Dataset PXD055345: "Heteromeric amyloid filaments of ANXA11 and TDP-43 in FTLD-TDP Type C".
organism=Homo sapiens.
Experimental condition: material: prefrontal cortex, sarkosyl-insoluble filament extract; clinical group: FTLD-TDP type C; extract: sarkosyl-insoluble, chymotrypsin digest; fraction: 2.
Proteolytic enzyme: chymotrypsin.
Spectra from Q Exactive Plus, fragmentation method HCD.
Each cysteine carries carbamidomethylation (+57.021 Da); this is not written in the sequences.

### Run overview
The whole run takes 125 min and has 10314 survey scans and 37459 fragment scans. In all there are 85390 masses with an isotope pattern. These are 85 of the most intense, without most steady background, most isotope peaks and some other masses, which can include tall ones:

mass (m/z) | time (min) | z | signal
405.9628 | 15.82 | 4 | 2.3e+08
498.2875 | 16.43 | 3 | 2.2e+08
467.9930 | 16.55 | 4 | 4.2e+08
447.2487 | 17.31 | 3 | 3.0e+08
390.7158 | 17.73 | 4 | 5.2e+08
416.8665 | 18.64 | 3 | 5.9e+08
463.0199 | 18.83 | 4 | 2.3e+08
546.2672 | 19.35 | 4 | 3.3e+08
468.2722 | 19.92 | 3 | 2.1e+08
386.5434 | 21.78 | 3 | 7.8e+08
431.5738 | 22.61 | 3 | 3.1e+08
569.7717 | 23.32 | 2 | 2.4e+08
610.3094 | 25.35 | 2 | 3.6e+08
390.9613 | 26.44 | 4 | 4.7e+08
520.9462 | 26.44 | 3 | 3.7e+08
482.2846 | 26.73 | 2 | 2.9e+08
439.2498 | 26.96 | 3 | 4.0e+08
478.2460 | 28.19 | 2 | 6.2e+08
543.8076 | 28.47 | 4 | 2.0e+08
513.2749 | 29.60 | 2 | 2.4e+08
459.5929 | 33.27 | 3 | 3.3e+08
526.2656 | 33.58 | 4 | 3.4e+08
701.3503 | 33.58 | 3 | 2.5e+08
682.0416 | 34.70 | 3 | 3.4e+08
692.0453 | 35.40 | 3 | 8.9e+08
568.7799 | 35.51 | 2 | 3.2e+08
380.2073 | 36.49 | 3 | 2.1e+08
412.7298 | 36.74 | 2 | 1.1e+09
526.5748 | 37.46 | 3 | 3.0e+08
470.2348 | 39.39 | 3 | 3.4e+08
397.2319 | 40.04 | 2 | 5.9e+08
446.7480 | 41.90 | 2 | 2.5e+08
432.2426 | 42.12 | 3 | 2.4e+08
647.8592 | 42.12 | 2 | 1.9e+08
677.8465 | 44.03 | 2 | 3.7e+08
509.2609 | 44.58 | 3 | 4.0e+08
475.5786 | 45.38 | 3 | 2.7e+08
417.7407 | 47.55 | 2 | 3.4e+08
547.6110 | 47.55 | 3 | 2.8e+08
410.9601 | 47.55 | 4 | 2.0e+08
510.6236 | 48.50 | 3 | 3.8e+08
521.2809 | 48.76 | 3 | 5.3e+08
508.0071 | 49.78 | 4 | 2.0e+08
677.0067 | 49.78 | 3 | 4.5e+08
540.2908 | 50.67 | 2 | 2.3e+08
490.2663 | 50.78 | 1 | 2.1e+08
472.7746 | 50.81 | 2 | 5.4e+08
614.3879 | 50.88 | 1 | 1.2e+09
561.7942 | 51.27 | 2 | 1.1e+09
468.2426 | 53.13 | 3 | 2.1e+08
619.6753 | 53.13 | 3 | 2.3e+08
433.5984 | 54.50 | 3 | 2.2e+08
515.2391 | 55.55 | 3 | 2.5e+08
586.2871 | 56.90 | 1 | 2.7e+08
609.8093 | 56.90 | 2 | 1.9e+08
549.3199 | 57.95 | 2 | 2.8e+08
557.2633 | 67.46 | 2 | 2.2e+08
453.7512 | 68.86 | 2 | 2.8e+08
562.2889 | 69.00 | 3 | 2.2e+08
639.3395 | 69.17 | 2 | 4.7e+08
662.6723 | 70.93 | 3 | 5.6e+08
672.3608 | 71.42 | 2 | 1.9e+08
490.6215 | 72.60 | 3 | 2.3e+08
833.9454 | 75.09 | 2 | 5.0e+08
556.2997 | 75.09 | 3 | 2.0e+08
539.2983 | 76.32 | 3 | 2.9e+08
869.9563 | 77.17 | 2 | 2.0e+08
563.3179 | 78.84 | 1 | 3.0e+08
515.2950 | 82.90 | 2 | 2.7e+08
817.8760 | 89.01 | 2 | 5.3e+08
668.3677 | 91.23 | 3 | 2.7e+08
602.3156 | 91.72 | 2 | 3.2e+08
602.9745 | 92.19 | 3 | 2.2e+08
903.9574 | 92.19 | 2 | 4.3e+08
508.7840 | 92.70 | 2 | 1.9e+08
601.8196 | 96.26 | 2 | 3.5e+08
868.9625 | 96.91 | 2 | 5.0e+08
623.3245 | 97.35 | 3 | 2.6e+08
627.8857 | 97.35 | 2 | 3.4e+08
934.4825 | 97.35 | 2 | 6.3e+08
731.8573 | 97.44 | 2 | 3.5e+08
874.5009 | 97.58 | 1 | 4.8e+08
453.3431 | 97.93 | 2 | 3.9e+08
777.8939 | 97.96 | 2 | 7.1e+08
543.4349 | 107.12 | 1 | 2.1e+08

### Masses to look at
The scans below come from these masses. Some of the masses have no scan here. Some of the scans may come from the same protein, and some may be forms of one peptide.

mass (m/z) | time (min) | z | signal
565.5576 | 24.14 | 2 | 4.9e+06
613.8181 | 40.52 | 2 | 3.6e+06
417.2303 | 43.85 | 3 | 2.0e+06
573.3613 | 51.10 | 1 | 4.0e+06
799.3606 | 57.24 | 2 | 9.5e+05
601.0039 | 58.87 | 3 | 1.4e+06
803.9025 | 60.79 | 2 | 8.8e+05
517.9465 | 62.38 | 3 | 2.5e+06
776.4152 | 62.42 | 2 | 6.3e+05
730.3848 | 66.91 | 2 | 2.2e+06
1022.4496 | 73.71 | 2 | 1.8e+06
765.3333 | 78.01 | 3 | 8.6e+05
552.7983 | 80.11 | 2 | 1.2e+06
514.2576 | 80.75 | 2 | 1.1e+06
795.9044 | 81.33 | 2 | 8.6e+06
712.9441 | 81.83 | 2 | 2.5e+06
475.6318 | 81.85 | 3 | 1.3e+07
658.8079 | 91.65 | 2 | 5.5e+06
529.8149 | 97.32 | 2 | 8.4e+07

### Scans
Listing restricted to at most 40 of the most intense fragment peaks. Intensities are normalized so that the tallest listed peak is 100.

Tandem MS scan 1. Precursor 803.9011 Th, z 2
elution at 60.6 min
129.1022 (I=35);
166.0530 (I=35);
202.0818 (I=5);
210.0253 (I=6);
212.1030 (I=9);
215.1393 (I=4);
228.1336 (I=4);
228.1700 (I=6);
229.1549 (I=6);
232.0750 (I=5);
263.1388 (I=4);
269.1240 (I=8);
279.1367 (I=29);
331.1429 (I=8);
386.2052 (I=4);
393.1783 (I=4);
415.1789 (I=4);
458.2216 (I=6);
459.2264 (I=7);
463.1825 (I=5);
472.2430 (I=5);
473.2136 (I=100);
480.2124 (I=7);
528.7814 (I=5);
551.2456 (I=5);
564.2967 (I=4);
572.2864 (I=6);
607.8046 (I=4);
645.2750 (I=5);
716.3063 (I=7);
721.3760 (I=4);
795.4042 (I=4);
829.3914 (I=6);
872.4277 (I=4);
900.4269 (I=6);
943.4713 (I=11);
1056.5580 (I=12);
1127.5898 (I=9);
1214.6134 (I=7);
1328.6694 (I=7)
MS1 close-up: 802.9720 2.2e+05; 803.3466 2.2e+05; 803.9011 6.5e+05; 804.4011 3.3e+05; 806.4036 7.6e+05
Fragment ions: 166.0530 y1 | 279.1367 y2 | 393.1783 y3 | 480.2124 y4 | 551.2456 y5 | 228.1700 b2 | 872.4277 b8 | 943.4713 b9 | 472.2430 b9^2 | 1056.5580 b10 | 528.7814 b10^2 | 1127.5898 b11 | 564.2967 b11^2 | 1214.6134 b12 | 1328.6694 b13 | 721.3760 b14^2 | 215.1393 y2-CH4SO | 463.1825 y4-NH3 | 386.2052 int. LASN | 415.1789 int. PSTE | 645.2750 int. PSTETE
Sequences that fit:
- KVPSTETEALASNLM[Oxidation]: 99%
Source protein: Rab GDP dissociation inhibitor alpha (GDI1, P31150)

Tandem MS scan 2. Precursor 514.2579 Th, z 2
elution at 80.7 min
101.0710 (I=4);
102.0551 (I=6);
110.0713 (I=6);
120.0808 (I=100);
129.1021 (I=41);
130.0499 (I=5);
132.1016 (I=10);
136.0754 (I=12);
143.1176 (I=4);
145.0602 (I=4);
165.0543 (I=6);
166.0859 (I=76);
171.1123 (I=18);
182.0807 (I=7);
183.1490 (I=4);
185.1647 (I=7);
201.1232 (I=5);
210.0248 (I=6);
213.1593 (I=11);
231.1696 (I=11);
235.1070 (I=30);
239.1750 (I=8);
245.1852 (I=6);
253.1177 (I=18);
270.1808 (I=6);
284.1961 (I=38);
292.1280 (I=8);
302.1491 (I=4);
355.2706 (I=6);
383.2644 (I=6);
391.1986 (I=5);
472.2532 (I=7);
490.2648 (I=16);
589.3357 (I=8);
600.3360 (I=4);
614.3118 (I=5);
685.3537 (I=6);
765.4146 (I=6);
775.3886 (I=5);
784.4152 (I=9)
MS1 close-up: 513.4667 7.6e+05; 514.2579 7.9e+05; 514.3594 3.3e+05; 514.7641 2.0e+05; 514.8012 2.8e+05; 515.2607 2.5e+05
Fragment ions: 166.0859 y1 | 253.1177 y2 | 765.4146 y7 | 391.1986 b3 | 490.2648 b4 | 589.3357 b5 | 775.3886 b7 | 292.1280 y3-H2O | 472.2532 b4-H2O | 235.1070 a2 | 145.0602 int. GS | 102.0551 E immonium | 120.0808 F immonium
Sequences that fit:
- DFKVVEGSF: 99%
Source protein: Rab GDP dissociation inhibitor alpha (GDI1, P31150)

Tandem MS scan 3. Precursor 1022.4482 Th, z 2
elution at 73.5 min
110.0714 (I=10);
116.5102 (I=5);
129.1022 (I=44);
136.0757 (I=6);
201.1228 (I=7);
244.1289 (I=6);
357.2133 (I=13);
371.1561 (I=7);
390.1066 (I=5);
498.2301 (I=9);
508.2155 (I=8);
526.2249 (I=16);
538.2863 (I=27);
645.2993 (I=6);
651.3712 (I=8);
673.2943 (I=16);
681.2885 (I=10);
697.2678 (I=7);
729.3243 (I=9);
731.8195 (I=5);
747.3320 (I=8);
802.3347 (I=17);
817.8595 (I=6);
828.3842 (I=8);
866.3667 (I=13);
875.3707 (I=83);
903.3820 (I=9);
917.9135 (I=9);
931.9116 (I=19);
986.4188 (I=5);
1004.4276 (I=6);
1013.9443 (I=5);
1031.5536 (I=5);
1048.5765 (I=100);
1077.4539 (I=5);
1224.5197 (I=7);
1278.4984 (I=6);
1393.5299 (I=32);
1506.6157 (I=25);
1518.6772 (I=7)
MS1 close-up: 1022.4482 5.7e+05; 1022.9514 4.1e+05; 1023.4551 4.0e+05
Fragment ions: 538.2863 y4 | 651.3712 y5 | 1518.6772 y12 | 526.2249 b5 | 673.2943 b6 | 802.3347 b7 | 903.3820 b8 | 1004.4276 b9 | 1278.4984 b11 | 1393.5299 b12 | 697.2678 b12^2 | 1506.6157 b13 | 817.8595 b14^2 | 875.3707 b15^2 | 931.9116 b16^2 | 371.1561 b4-H2O | 508.2155 b5-H2O | 986.4188 b9-H2O | 866.3667 b15-H2O^2 | 498.2301 a5 | 645.2993 a6 | 1013.9443 prec-NH3^2 | 244.1289 int. KD | 357.2133 int. DIK | 390.1066 int. CND | 110.0714 H immonium | 136.0757 Y immonium
Sequences that fit:
- DATTHFETTCNDIKDIY: 99%
Source protein: Rab GDP dissociation inhibitor alpha (GDI1, P31150)

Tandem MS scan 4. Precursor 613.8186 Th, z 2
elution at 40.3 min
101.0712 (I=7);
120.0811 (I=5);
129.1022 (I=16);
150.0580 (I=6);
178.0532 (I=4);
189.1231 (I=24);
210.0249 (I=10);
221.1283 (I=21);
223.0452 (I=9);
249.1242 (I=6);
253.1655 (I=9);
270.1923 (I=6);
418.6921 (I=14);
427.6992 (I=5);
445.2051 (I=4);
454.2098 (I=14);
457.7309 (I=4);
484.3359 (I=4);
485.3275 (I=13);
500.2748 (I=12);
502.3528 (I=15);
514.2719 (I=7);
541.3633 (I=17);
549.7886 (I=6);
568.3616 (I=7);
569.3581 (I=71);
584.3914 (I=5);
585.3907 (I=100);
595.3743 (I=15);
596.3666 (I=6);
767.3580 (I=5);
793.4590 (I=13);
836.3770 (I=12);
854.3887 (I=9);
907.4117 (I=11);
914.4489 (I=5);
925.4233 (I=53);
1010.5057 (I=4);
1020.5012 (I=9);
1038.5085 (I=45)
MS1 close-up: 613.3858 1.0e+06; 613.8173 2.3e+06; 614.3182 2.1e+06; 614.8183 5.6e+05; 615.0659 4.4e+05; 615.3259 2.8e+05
Fragment ions: 189.1231 y2 | 767.3580 b7 | 854.3887 b8 | 427.6992 b8^2 | 925.4233 b9 | 1038.5085 b10 | 836.3770 b8-H2O | 418.6921 b8-H2O^2 | 907.4117 b9-H2O | 454.2098 b9-H2O^2 | 1020.5012 b10-H2O
Sequences that fit:
- KYESSTASALVA: 90%
Source protein: Small ribosomal subunit protein uS15 (RPS13, P62277)

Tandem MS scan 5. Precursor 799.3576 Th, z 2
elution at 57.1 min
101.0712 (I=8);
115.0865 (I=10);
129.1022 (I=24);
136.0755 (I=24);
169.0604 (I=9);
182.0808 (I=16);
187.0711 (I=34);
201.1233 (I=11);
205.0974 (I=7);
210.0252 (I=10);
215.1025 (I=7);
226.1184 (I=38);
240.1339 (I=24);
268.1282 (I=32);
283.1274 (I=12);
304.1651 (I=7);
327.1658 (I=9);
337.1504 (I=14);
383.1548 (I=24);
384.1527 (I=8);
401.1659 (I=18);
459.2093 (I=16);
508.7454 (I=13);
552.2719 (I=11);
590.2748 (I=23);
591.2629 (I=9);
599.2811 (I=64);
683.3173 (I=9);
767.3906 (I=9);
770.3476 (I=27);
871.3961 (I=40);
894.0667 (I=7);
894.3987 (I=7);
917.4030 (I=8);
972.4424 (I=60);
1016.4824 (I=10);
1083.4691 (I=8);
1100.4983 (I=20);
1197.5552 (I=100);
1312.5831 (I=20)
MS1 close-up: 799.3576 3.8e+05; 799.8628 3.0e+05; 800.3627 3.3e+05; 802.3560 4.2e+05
Fragment ions: 182.0808 y1 | 552.2719 y4 | 683.3173 y5 | 770.3476 y6 | 871.3961 y7 | 972.4424 y8 | 1100.4983 y9 | 1197.5552 y10 | 599.2811 y10^2 | 1312.5831 y11 | 187.0711 b2 | 401.1659 b4 | 1083.4691 y9-NH3 | 590.2748 y10-H2O^2 | 169.0604 b2-H2O | 268.1282 b3-H2O | 383.1548 b4-H2O | 215.1025 int. VD | 226.1184 int. PQ | 327.1658 int. PQT | 101.0712 Q immonium | 136.0755 Y immonium
Sequences that fit:
- EGVDPQTTSMRDVY: 99%
Source protein: Rab GDP dissociation inhibitor alpha (GDI1, P31150)

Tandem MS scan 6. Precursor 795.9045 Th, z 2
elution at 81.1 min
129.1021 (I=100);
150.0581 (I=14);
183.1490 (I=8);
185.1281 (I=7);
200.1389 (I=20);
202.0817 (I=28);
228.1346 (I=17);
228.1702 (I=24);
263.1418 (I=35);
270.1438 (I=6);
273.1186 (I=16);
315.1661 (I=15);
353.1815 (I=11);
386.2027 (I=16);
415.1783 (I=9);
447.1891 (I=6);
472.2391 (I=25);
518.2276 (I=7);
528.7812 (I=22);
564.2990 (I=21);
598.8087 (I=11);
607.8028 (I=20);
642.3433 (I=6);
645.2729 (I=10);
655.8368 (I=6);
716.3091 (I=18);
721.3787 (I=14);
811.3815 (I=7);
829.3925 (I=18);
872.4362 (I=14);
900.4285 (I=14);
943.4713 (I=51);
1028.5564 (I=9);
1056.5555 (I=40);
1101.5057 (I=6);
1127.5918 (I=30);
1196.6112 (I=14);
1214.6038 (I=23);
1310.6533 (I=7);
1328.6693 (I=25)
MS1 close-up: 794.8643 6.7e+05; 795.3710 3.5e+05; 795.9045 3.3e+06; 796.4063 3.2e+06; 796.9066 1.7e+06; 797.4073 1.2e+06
Compared with scan 1, this peptide measures about 15.99 Da lighter. The peaks in common include scan 1's b9, b9^2, b10, b10^2, b11, b11^2, b13 and b14^2. Shifted by that mass: scan 1's y1 to 150.0581, y2 to 263.1418.
Fragment ions: 150.0581 y1 | 263.1418 y2 | 228.1702 b2 | 642.3433 b6 | 872.4362 b8 | 943.4713 b9 | 472.2391 b9^2 | 1056.5555 b10 | 528.7812 b10^2 | 1127.5918 b11 | 564.2990 b11^2 | 1328.6693 b13 | 721.3787 b14^2 | 447.1891 y4-NH3 | 518.2276 y5-NH3 | 1196.6112 b12-H2O | 598.8087 b12-H2O^2 | 1310.6533 b13-H2O | 655.8368 b13-H2O^2 | 1028.5564 a10 | 185.1281 int. AL | 200.1389 int. NL-CO | 202.0817 int. SN | 228.1346 int. NL | 273.1186 int. ASN | 315.1661 int. SNL | 386.2027 int. LASN | 415.1783 int. PSTE | 645.2729 int. PSTETE
Sequences that fit:
- KVPSTETEALASNLM: 99%
Source protein: Rab GDP dissociation inhibitor alpha (GDI1, P31150)

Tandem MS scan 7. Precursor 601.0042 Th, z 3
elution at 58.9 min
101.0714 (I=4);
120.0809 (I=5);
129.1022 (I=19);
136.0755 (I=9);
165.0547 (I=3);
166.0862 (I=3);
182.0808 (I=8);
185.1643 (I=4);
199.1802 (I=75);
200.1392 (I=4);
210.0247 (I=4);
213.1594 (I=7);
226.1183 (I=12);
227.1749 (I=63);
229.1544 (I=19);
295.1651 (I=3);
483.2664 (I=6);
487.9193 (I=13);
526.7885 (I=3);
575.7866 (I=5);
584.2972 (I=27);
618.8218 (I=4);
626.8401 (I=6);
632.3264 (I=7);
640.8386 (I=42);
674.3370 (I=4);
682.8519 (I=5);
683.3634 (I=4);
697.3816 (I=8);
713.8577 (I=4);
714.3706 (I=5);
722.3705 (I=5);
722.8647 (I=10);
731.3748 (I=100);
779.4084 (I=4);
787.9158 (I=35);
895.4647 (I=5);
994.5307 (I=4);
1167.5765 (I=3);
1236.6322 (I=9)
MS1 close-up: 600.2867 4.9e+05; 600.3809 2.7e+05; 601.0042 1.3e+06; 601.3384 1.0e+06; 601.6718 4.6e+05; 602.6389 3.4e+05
Fragment ions: 182.0808 y1 | 295.1651 y2 | 895.4647 y7 | 994.5307 y8 | 1236.6322 y10 | 618.8218 y10^2 | 682.8519 y11^2 | 731.3748 y12^2 | 487.9193 y12^3 | 787.9158 y13^2 | 227.1749 b2 | 674.3370 y11-NH3^2 | 722.3705 y12-H2O^2 | 722.8647 y12-NH3^2 | 779.4084 y13-NH3^2 | 199.1802 a2 | 226.1183 int. PQ | 101.0714 Q immonium | 136.0755 Y immonium
Sequences that fit:
- IIIPQNQVNRKSDIY: 99%
Source protein: Rab GDP dissociation inhibitor alpha (GDI1, P31150) (or a close relative)

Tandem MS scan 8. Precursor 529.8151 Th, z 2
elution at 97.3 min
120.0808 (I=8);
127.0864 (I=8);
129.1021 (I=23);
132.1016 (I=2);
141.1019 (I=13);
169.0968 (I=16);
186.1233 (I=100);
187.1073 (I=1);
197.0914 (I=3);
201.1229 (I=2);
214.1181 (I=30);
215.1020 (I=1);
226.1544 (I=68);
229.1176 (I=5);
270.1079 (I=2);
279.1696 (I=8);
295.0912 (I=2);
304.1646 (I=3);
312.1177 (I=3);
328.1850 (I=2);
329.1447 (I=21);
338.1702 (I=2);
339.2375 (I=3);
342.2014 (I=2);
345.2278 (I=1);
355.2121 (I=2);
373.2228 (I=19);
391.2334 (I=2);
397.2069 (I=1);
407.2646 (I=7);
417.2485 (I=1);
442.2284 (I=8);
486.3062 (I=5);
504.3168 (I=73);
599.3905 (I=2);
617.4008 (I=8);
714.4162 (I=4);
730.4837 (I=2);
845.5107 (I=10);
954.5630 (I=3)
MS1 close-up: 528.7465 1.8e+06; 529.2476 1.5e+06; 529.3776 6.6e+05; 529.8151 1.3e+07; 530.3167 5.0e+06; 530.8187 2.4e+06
Fragment ions: 132.1016 y1 | 279.1696 y2 | 407.2646 y3 | 504.3168 y4 | 617.4008 y5 | 730.4837 y6 | 845.5107 y7 | 214.1181 b2 | 329.1447 b3 | 442.2284 b4 | 486.3062 y4-H2O | 197.0914 b2-NH3 | 312.1177 b3-NH3 | 186.1233 a2 | 187.1073 int. VD-CO | 201.1229 int. DL-CO | 215.1020 int. VD | 226.1544 int. PK | 229.1176 int. DL | 328.1850 int. VDL | 339.2375 int. IPK | 342.2014 int. DLI | 373.2228 int. PKF | 120.0808 F immonium
Sequences that fit:
- NVDLIPKFL: 99%
Source protein: Rab GDP dissociation inhibitor alpha (GDI1, P31150) (or a close relative)

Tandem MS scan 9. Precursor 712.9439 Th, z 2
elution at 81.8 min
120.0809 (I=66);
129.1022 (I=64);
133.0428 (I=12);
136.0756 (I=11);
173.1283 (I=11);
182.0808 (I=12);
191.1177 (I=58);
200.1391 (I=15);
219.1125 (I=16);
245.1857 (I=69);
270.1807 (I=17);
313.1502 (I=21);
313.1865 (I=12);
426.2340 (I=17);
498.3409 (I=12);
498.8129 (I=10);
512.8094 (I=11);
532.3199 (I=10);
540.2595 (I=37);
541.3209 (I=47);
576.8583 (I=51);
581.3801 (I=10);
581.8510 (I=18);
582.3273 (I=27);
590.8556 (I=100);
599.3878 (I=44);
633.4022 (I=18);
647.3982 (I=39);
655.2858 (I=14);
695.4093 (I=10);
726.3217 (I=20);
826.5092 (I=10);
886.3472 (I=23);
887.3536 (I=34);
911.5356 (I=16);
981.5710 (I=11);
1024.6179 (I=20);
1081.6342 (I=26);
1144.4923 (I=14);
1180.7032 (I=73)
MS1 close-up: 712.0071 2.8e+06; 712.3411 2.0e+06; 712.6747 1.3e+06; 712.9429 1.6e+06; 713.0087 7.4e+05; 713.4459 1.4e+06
Fragment ions: 245.1857 y2 | 826.5092 y8 | 200.1391 b2 | 498.3409 b5 | 599.3878 b6 | 911.5356 b9 | 1024.6179 b10 | 512.8094 b10^2 | 1081.6342 b11 | 541.3209 b11^2 | 1180.7032 b12 | 590.8556 b12^2 | 647.3982 b13^2 | 581.3801 b6-H2O | 532.3199 b11-H2O^2 | 581.8510 b12-H2O^2 | 270.1807 int. IGV | 313.1502 int. PSQ | 426.2340 int. PSQI | 582.3273 int. PSQIGV
Sequences that fit:
- AKKGLTPSQIGVIL: 99%
Source protein: Small ribosomal subunit protein uS15 (RPS13, P62277)

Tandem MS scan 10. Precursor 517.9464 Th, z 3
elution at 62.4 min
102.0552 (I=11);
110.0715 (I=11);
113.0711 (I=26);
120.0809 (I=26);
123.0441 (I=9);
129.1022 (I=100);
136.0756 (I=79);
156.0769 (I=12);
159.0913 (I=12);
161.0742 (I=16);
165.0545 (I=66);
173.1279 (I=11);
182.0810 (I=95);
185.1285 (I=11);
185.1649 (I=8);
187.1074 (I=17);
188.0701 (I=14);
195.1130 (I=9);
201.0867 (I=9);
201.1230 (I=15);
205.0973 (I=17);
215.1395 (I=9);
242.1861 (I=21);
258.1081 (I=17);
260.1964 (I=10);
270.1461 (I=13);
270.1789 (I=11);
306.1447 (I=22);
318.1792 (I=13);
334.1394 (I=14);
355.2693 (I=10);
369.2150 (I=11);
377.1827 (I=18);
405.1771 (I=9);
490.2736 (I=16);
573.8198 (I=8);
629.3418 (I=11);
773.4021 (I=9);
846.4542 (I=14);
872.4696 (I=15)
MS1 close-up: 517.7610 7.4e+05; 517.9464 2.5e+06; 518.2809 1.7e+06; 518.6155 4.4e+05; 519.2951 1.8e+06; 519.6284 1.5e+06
Fragment ions: 182.0810 y1 | 242.1861 b2 | 355.2693 b3 | 773.4021 b7 | 872.4696 b8 | 629.3418 b11^2 | 102.0552 E immonium | 136.0756 Y immonium
Sequences that fit:
- LKLTSDDVKEQIY: 98%
Source protein: Small ribosomal subunit protein uS15 (RPS13, P62277)

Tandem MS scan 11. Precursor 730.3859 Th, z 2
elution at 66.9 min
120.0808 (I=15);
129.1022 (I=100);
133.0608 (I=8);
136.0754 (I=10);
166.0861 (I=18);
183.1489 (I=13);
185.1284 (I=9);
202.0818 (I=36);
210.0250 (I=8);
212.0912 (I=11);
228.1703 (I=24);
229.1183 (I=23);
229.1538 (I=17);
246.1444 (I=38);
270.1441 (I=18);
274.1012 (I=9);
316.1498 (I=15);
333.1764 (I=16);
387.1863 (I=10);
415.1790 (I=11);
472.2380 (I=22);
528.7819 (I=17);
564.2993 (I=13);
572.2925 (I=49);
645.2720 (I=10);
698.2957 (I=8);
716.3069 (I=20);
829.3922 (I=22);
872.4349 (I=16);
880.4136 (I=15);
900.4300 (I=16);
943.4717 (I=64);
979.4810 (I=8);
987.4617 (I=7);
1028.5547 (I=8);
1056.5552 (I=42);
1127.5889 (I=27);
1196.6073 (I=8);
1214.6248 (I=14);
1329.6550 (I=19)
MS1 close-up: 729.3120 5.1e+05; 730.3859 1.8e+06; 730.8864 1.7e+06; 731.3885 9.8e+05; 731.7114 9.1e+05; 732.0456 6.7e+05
Compared with scan 6, the neutral mass is about 131.04 Da lighter. The peaks in common include that scan's b2, b8, b9, b9^2, b10, b10^2, b11 and b11^2.
Fragment ions: 246.1444 y2 | 333.1764 y3 | 228.1703 b2 | 872.4349 b8 | 943.4717 b9 | 472.2380 b9^2 | 1056.5552 b10 | 528.7819 b10^2 | 1127.5889 b11 | 564.2993 b11^2 | 1214.6248 b12 | 229.1183 y2-NH3 | 316.1498 y3-NH3 | 387.1863 y4-NH3 | 1196.6073 b12-H2O | 1028.5547 a10 | 185.1284 int. AL | 202.0818 int. SN | 415.1790 int. PSTE | 645.2720 int. PSTETE
Sequences that fit:
- KVPSTETEALASNL: 90%
Source protein: Rab GDP dissociation inhibitor alpha (GDI1, P31150)

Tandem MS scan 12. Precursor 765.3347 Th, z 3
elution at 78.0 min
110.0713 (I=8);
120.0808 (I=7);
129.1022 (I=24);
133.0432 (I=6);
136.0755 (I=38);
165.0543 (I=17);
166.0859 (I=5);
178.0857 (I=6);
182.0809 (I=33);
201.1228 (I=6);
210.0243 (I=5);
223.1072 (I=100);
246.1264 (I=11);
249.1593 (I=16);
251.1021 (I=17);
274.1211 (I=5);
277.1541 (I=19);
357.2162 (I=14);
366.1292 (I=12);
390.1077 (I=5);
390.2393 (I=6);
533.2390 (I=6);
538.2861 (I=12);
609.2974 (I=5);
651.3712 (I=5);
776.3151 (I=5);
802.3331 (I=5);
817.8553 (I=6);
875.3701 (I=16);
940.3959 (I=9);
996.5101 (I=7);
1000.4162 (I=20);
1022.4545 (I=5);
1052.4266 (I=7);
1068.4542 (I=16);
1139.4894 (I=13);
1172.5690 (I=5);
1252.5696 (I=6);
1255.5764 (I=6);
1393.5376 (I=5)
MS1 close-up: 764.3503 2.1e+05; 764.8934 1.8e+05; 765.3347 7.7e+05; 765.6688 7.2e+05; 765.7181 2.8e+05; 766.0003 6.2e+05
Relative to scan 3, the neutral mass is about 250.10 Da heavier. The peaks in common include scan 3's y4 and y5. Moved by the same mass, divided by the ion's charge: scan 3's b5 to 776.3151 (b7 here), b7 to 1052.4266 (b9 here), b15^2 to 1000.4162 (b17^2 here).
Fragment ions: 182.0809 y1 | 538.2861 y4 | 651.3712 y5 | 1022.4545 y17^2 | 251.1021 b2 | 366.1292 b3 | 776.3151 b7 | 1052.4266 b9 | 1000.4162 b17^2 | 277.1541 y2-H2O | 223.1072 a2 | 390.1077 int. CND | 110.0713 H immonium | 120.0808 F immonium | 133.0432 C(cam) immonium | 136.0755 Y immonium
Sequences that fit:
- SYDATTHFETTCNDIKDIY: 90%
Source protein: Rab GDP dissociation inhibitor alpha (GDI1, P31150)

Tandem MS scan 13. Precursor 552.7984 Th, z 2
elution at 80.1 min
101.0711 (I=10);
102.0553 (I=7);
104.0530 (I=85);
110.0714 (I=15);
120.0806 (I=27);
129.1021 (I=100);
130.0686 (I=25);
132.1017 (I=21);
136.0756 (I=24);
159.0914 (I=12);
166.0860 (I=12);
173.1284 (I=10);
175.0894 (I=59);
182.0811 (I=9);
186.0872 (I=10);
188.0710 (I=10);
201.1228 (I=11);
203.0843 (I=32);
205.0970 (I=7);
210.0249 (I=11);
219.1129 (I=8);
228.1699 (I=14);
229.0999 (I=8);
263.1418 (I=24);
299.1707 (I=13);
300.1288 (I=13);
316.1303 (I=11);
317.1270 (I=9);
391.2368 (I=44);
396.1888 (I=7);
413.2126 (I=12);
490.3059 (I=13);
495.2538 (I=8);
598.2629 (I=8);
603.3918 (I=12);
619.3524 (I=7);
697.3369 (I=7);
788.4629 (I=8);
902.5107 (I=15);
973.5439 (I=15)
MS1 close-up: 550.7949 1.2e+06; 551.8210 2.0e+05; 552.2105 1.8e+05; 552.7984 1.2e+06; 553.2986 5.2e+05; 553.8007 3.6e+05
Fragment ions: 132.1017 y1 | 263.1418 y2 | 391.2368 y3 | 490.3059 y4 | 603.3918 y5 | 788.4629 y7 | 902.5107 y8 | 973.5439 y9 | 203.0843 b2 | 317.1270 b3 | 598.2629 b6-NH3 | 697.3369 b7-NH3 | 413.2126 b8-NH3^2 | 175.0894 a2 | 186.0872 int. AN | 228.1699 int. VK | 299.1707 int. GQL | 300.1288 int. NGQ | 101.0711 Q immonium | 104.0530 M immonium
Sequences that fit:
- MANGQLVKML: 99%
Source protein: Rab GDP dissociation inhibitor alpha (GDI1, P31150) (or a close relative)

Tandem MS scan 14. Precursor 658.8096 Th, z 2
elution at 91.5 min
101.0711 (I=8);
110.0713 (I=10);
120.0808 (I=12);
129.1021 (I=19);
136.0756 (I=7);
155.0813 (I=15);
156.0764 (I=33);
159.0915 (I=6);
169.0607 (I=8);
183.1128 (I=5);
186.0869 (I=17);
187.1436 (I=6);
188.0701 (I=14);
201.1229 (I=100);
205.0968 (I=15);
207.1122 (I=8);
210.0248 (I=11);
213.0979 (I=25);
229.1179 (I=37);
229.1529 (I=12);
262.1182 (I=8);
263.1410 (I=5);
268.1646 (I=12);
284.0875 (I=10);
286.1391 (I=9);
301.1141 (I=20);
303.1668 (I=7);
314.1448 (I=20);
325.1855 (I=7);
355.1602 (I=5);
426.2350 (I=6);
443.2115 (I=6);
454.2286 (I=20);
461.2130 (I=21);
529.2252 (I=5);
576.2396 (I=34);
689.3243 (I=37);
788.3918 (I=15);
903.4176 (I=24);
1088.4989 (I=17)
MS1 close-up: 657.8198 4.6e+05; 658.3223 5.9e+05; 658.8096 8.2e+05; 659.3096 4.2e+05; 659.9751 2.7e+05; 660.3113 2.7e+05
Fragment ions: 156.0764 y1 | 213.0979 y2 | 314.1448 y3 | 461.2130 y4 | 576.2396 y5 | 689.3243 y6 | 788.3918 y7 | 903.4176 y8 | 1088.4989 y10 | 229.1179 b2 | 286.1391 b3 | 529.2252 b5 | 201.1229 a2 | 186.0869 int. GQ | 301.1141 int. GQD | 443.2115 int. DVID | 101.0711 Q immonium | 110.0713 H immonium | 120.0808 F immonium
Sequences that fit:
- DLGQDVIDFTGH: 99%
Source protein: Rab GDP dissociation inhibitor alpha (GDI1, P31150) (or a close relative)

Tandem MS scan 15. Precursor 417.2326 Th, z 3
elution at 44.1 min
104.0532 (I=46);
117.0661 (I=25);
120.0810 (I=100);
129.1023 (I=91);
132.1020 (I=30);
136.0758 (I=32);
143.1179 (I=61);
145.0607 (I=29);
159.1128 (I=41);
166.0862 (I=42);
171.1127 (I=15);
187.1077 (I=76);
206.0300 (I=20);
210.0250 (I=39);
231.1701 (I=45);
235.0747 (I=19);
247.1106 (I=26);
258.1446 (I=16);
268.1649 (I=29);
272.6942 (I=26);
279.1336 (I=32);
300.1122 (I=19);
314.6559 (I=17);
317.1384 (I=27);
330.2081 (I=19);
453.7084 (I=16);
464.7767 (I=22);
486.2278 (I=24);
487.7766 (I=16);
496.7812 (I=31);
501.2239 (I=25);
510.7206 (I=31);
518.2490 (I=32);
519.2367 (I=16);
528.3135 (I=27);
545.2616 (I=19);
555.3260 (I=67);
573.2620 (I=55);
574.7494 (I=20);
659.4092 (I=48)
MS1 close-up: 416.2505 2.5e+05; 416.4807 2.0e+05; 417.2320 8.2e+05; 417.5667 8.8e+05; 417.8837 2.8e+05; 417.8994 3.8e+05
Fragment ions: 132.1020 y1 | 231.1701 y2 | 272.6942 y5^2 | 659.4092 y6 | 330.2081 y6^2 | 496.7812 y9^2 | 145.0607 b2 | 258.1446 b3 | 464.7767 y9-CH4SO^2 | 117.0661 a2 | 104.0532 M immonium
Sequences that fit:
- SGIM[Oxidation]SVN[Deamidated]GKKVL: 98%
Source protein: Rab GDP dissociation inhibitor alpha (GDI1, P31150) (or a close relative)

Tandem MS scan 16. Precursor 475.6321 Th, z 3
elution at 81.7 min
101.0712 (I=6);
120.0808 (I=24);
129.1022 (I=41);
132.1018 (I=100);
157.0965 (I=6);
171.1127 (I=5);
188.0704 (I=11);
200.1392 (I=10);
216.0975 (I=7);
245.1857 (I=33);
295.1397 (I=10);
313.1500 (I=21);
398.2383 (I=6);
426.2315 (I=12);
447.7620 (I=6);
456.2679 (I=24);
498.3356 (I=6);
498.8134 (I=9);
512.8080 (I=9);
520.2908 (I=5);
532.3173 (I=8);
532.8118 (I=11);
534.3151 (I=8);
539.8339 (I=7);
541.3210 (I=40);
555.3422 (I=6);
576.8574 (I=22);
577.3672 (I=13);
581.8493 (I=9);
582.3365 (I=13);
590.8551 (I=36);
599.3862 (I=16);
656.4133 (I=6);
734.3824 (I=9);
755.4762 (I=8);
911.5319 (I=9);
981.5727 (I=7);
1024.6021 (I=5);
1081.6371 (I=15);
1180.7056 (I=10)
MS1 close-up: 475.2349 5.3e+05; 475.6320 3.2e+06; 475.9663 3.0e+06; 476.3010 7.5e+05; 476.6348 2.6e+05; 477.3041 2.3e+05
The same neutral mass as scan 9, in a different charge state and at about the same time. Shared peaks include scan 9's b6, b9, b10^2, b11, b11^2, b12, b12^2 and y2.
Fragment ions: 132.1018 y1 | 245.1857 y2 | 200.1392 b2 | 498.3356 b5 | 599.3862 b6 | 911.5319 b9 | 456.2679 b9^2 | 512.8080 b10^2 | 1081.6371 b11 | 541.3210 b11^2 | 1180.7056 b12 | 590.8551 b12^2 | 532.3173 b11-H2O^2 | 532.8118 b11-NH3^2 | 581.8493 b12-H2O^2 | 582.3365 b12-NH3^2 | 129.1022 int. GV-CO | 157.0965 int. GV | 171.1127 int. GL | 216.0975 int. SQ | 295.1397 int. PSQ-H2O | 313.1500 int. PSQ | 398.2383 int. QIGV | 426.2315 int. PSQI | 101.0712 Q immonium
Sequences that fit:
- AKKGLTPSQIGVIL: 99%
Source protein: Small ribosomal subunit protein uS15 (RPS13, P62277)

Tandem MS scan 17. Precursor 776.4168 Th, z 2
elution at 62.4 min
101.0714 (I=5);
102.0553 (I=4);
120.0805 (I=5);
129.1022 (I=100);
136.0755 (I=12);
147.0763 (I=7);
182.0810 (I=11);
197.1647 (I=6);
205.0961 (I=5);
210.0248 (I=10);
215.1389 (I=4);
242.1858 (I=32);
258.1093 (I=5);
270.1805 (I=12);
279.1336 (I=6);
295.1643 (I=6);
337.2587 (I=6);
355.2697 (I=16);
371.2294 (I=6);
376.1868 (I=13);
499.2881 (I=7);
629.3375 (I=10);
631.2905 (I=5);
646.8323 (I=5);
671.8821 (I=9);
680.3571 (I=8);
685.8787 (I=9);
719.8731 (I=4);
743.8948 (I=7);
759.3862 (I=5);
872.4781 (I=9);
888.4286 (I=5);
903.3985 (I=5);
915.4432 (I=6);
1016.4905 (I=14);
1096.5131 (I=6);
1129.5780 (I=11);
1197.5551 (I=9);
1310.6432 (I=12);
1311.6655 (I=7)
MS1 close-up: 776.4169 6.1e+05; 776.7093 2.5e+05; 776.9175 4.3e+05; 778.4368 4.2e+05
The same neutral mass as scan 10, at another charge and at about the same time. Recurring here: that scan's b2, b3, b8, b11^2 and y1.
Fragment ions: 182.0810 y1 | 295.1643 y2 | 680.3571 y5 | 1096.5131 y9 | 1197.5551 y10 | 1310.6432 y11 | 719.8731 y12^2 | 242.1858 b2 | 355.2697 b3 | 872.4781 b8 | 629.3375 b11^2 | 685.8787 b12^2 | 337.2587 b3-H2O | 499.2881 int. KEQI | 101.0714 Q immonium | 102.0553 E immonium | 136.0755 Y immonium
Sequences that fit:
- LKLTSDDVKEQIY: 99%
Source protein: Small ribosomal subunit protein uS15 (RPS13, P62277)

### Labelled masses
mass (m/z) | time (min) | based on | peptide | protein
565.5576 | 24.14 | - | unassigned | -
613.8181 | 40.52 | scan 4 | KYESSTASALVA | RPS13
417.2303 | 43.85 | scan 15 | SGIM[Oxidation]SVN[Deamidated]GKKVL | GDI1 (or a close relative)
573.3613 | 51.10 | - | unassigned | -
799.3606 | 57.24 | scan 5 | EGVDPQTTSMRDVY | GDI1
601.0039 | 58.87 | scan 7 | IIIPQNQVNRKSDIY | GDI1 (or a close relative)
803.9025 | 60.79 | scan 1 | KVPSTETEALASNLM[Oxidation] | GDI1
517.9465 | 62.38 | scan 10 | LKLTSDDVKEQIY | RPS13
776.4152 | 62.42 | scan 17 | LKLTSDDVKEQIY | RPS13
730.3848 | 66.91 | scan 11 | KVPSTETEALASNL | GDI1
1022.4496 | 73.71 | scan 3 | DATTHFETTCNDIKDIY | GDI1
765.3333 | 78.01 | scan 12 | SYDATTHFETTCNDIKDIY | GDI1
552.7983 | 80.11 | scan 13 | MANGQLVKML | GDI1 (or a close relative)
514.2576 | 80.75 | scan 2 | DFKVVEGSF | GDI1
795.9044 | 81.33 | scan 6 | KVPSTETEALASNLM | GDI1
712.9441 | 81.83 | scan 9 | AKKGLTPSQIGVIL | RPS13
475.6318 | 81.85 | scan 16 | AKKGLTPSQIGVIL | RPS13
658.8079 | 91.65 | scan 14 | DLGQDVIDFTGH | GDI1 (or a close relative)
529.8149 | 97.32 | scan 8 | NVDLIPKFL | GDI1 (or a close relative)

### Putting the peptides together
- Scans 1, 2, 3, 5, 6, 7, 8, 11, 12, 13, 14 and 15: 11 peptides of Rab GDP dissociation inhibitor alpha (GDI1, P31150). These scans cover residues 20-31, 73-91, 101-109, 118-132, 159-172, 176-187, 319-333 and 403-421 of its 447 residues. 5 of the peptides could also come from a close relative.
- Scans 4, 9, 10, 16 and 17: 3 peptides of Small ribosomal subunit protein uS15 (RPS13, P62277). These scans cover residues 26-38, 41-54 and 140-151 of its 151 residues.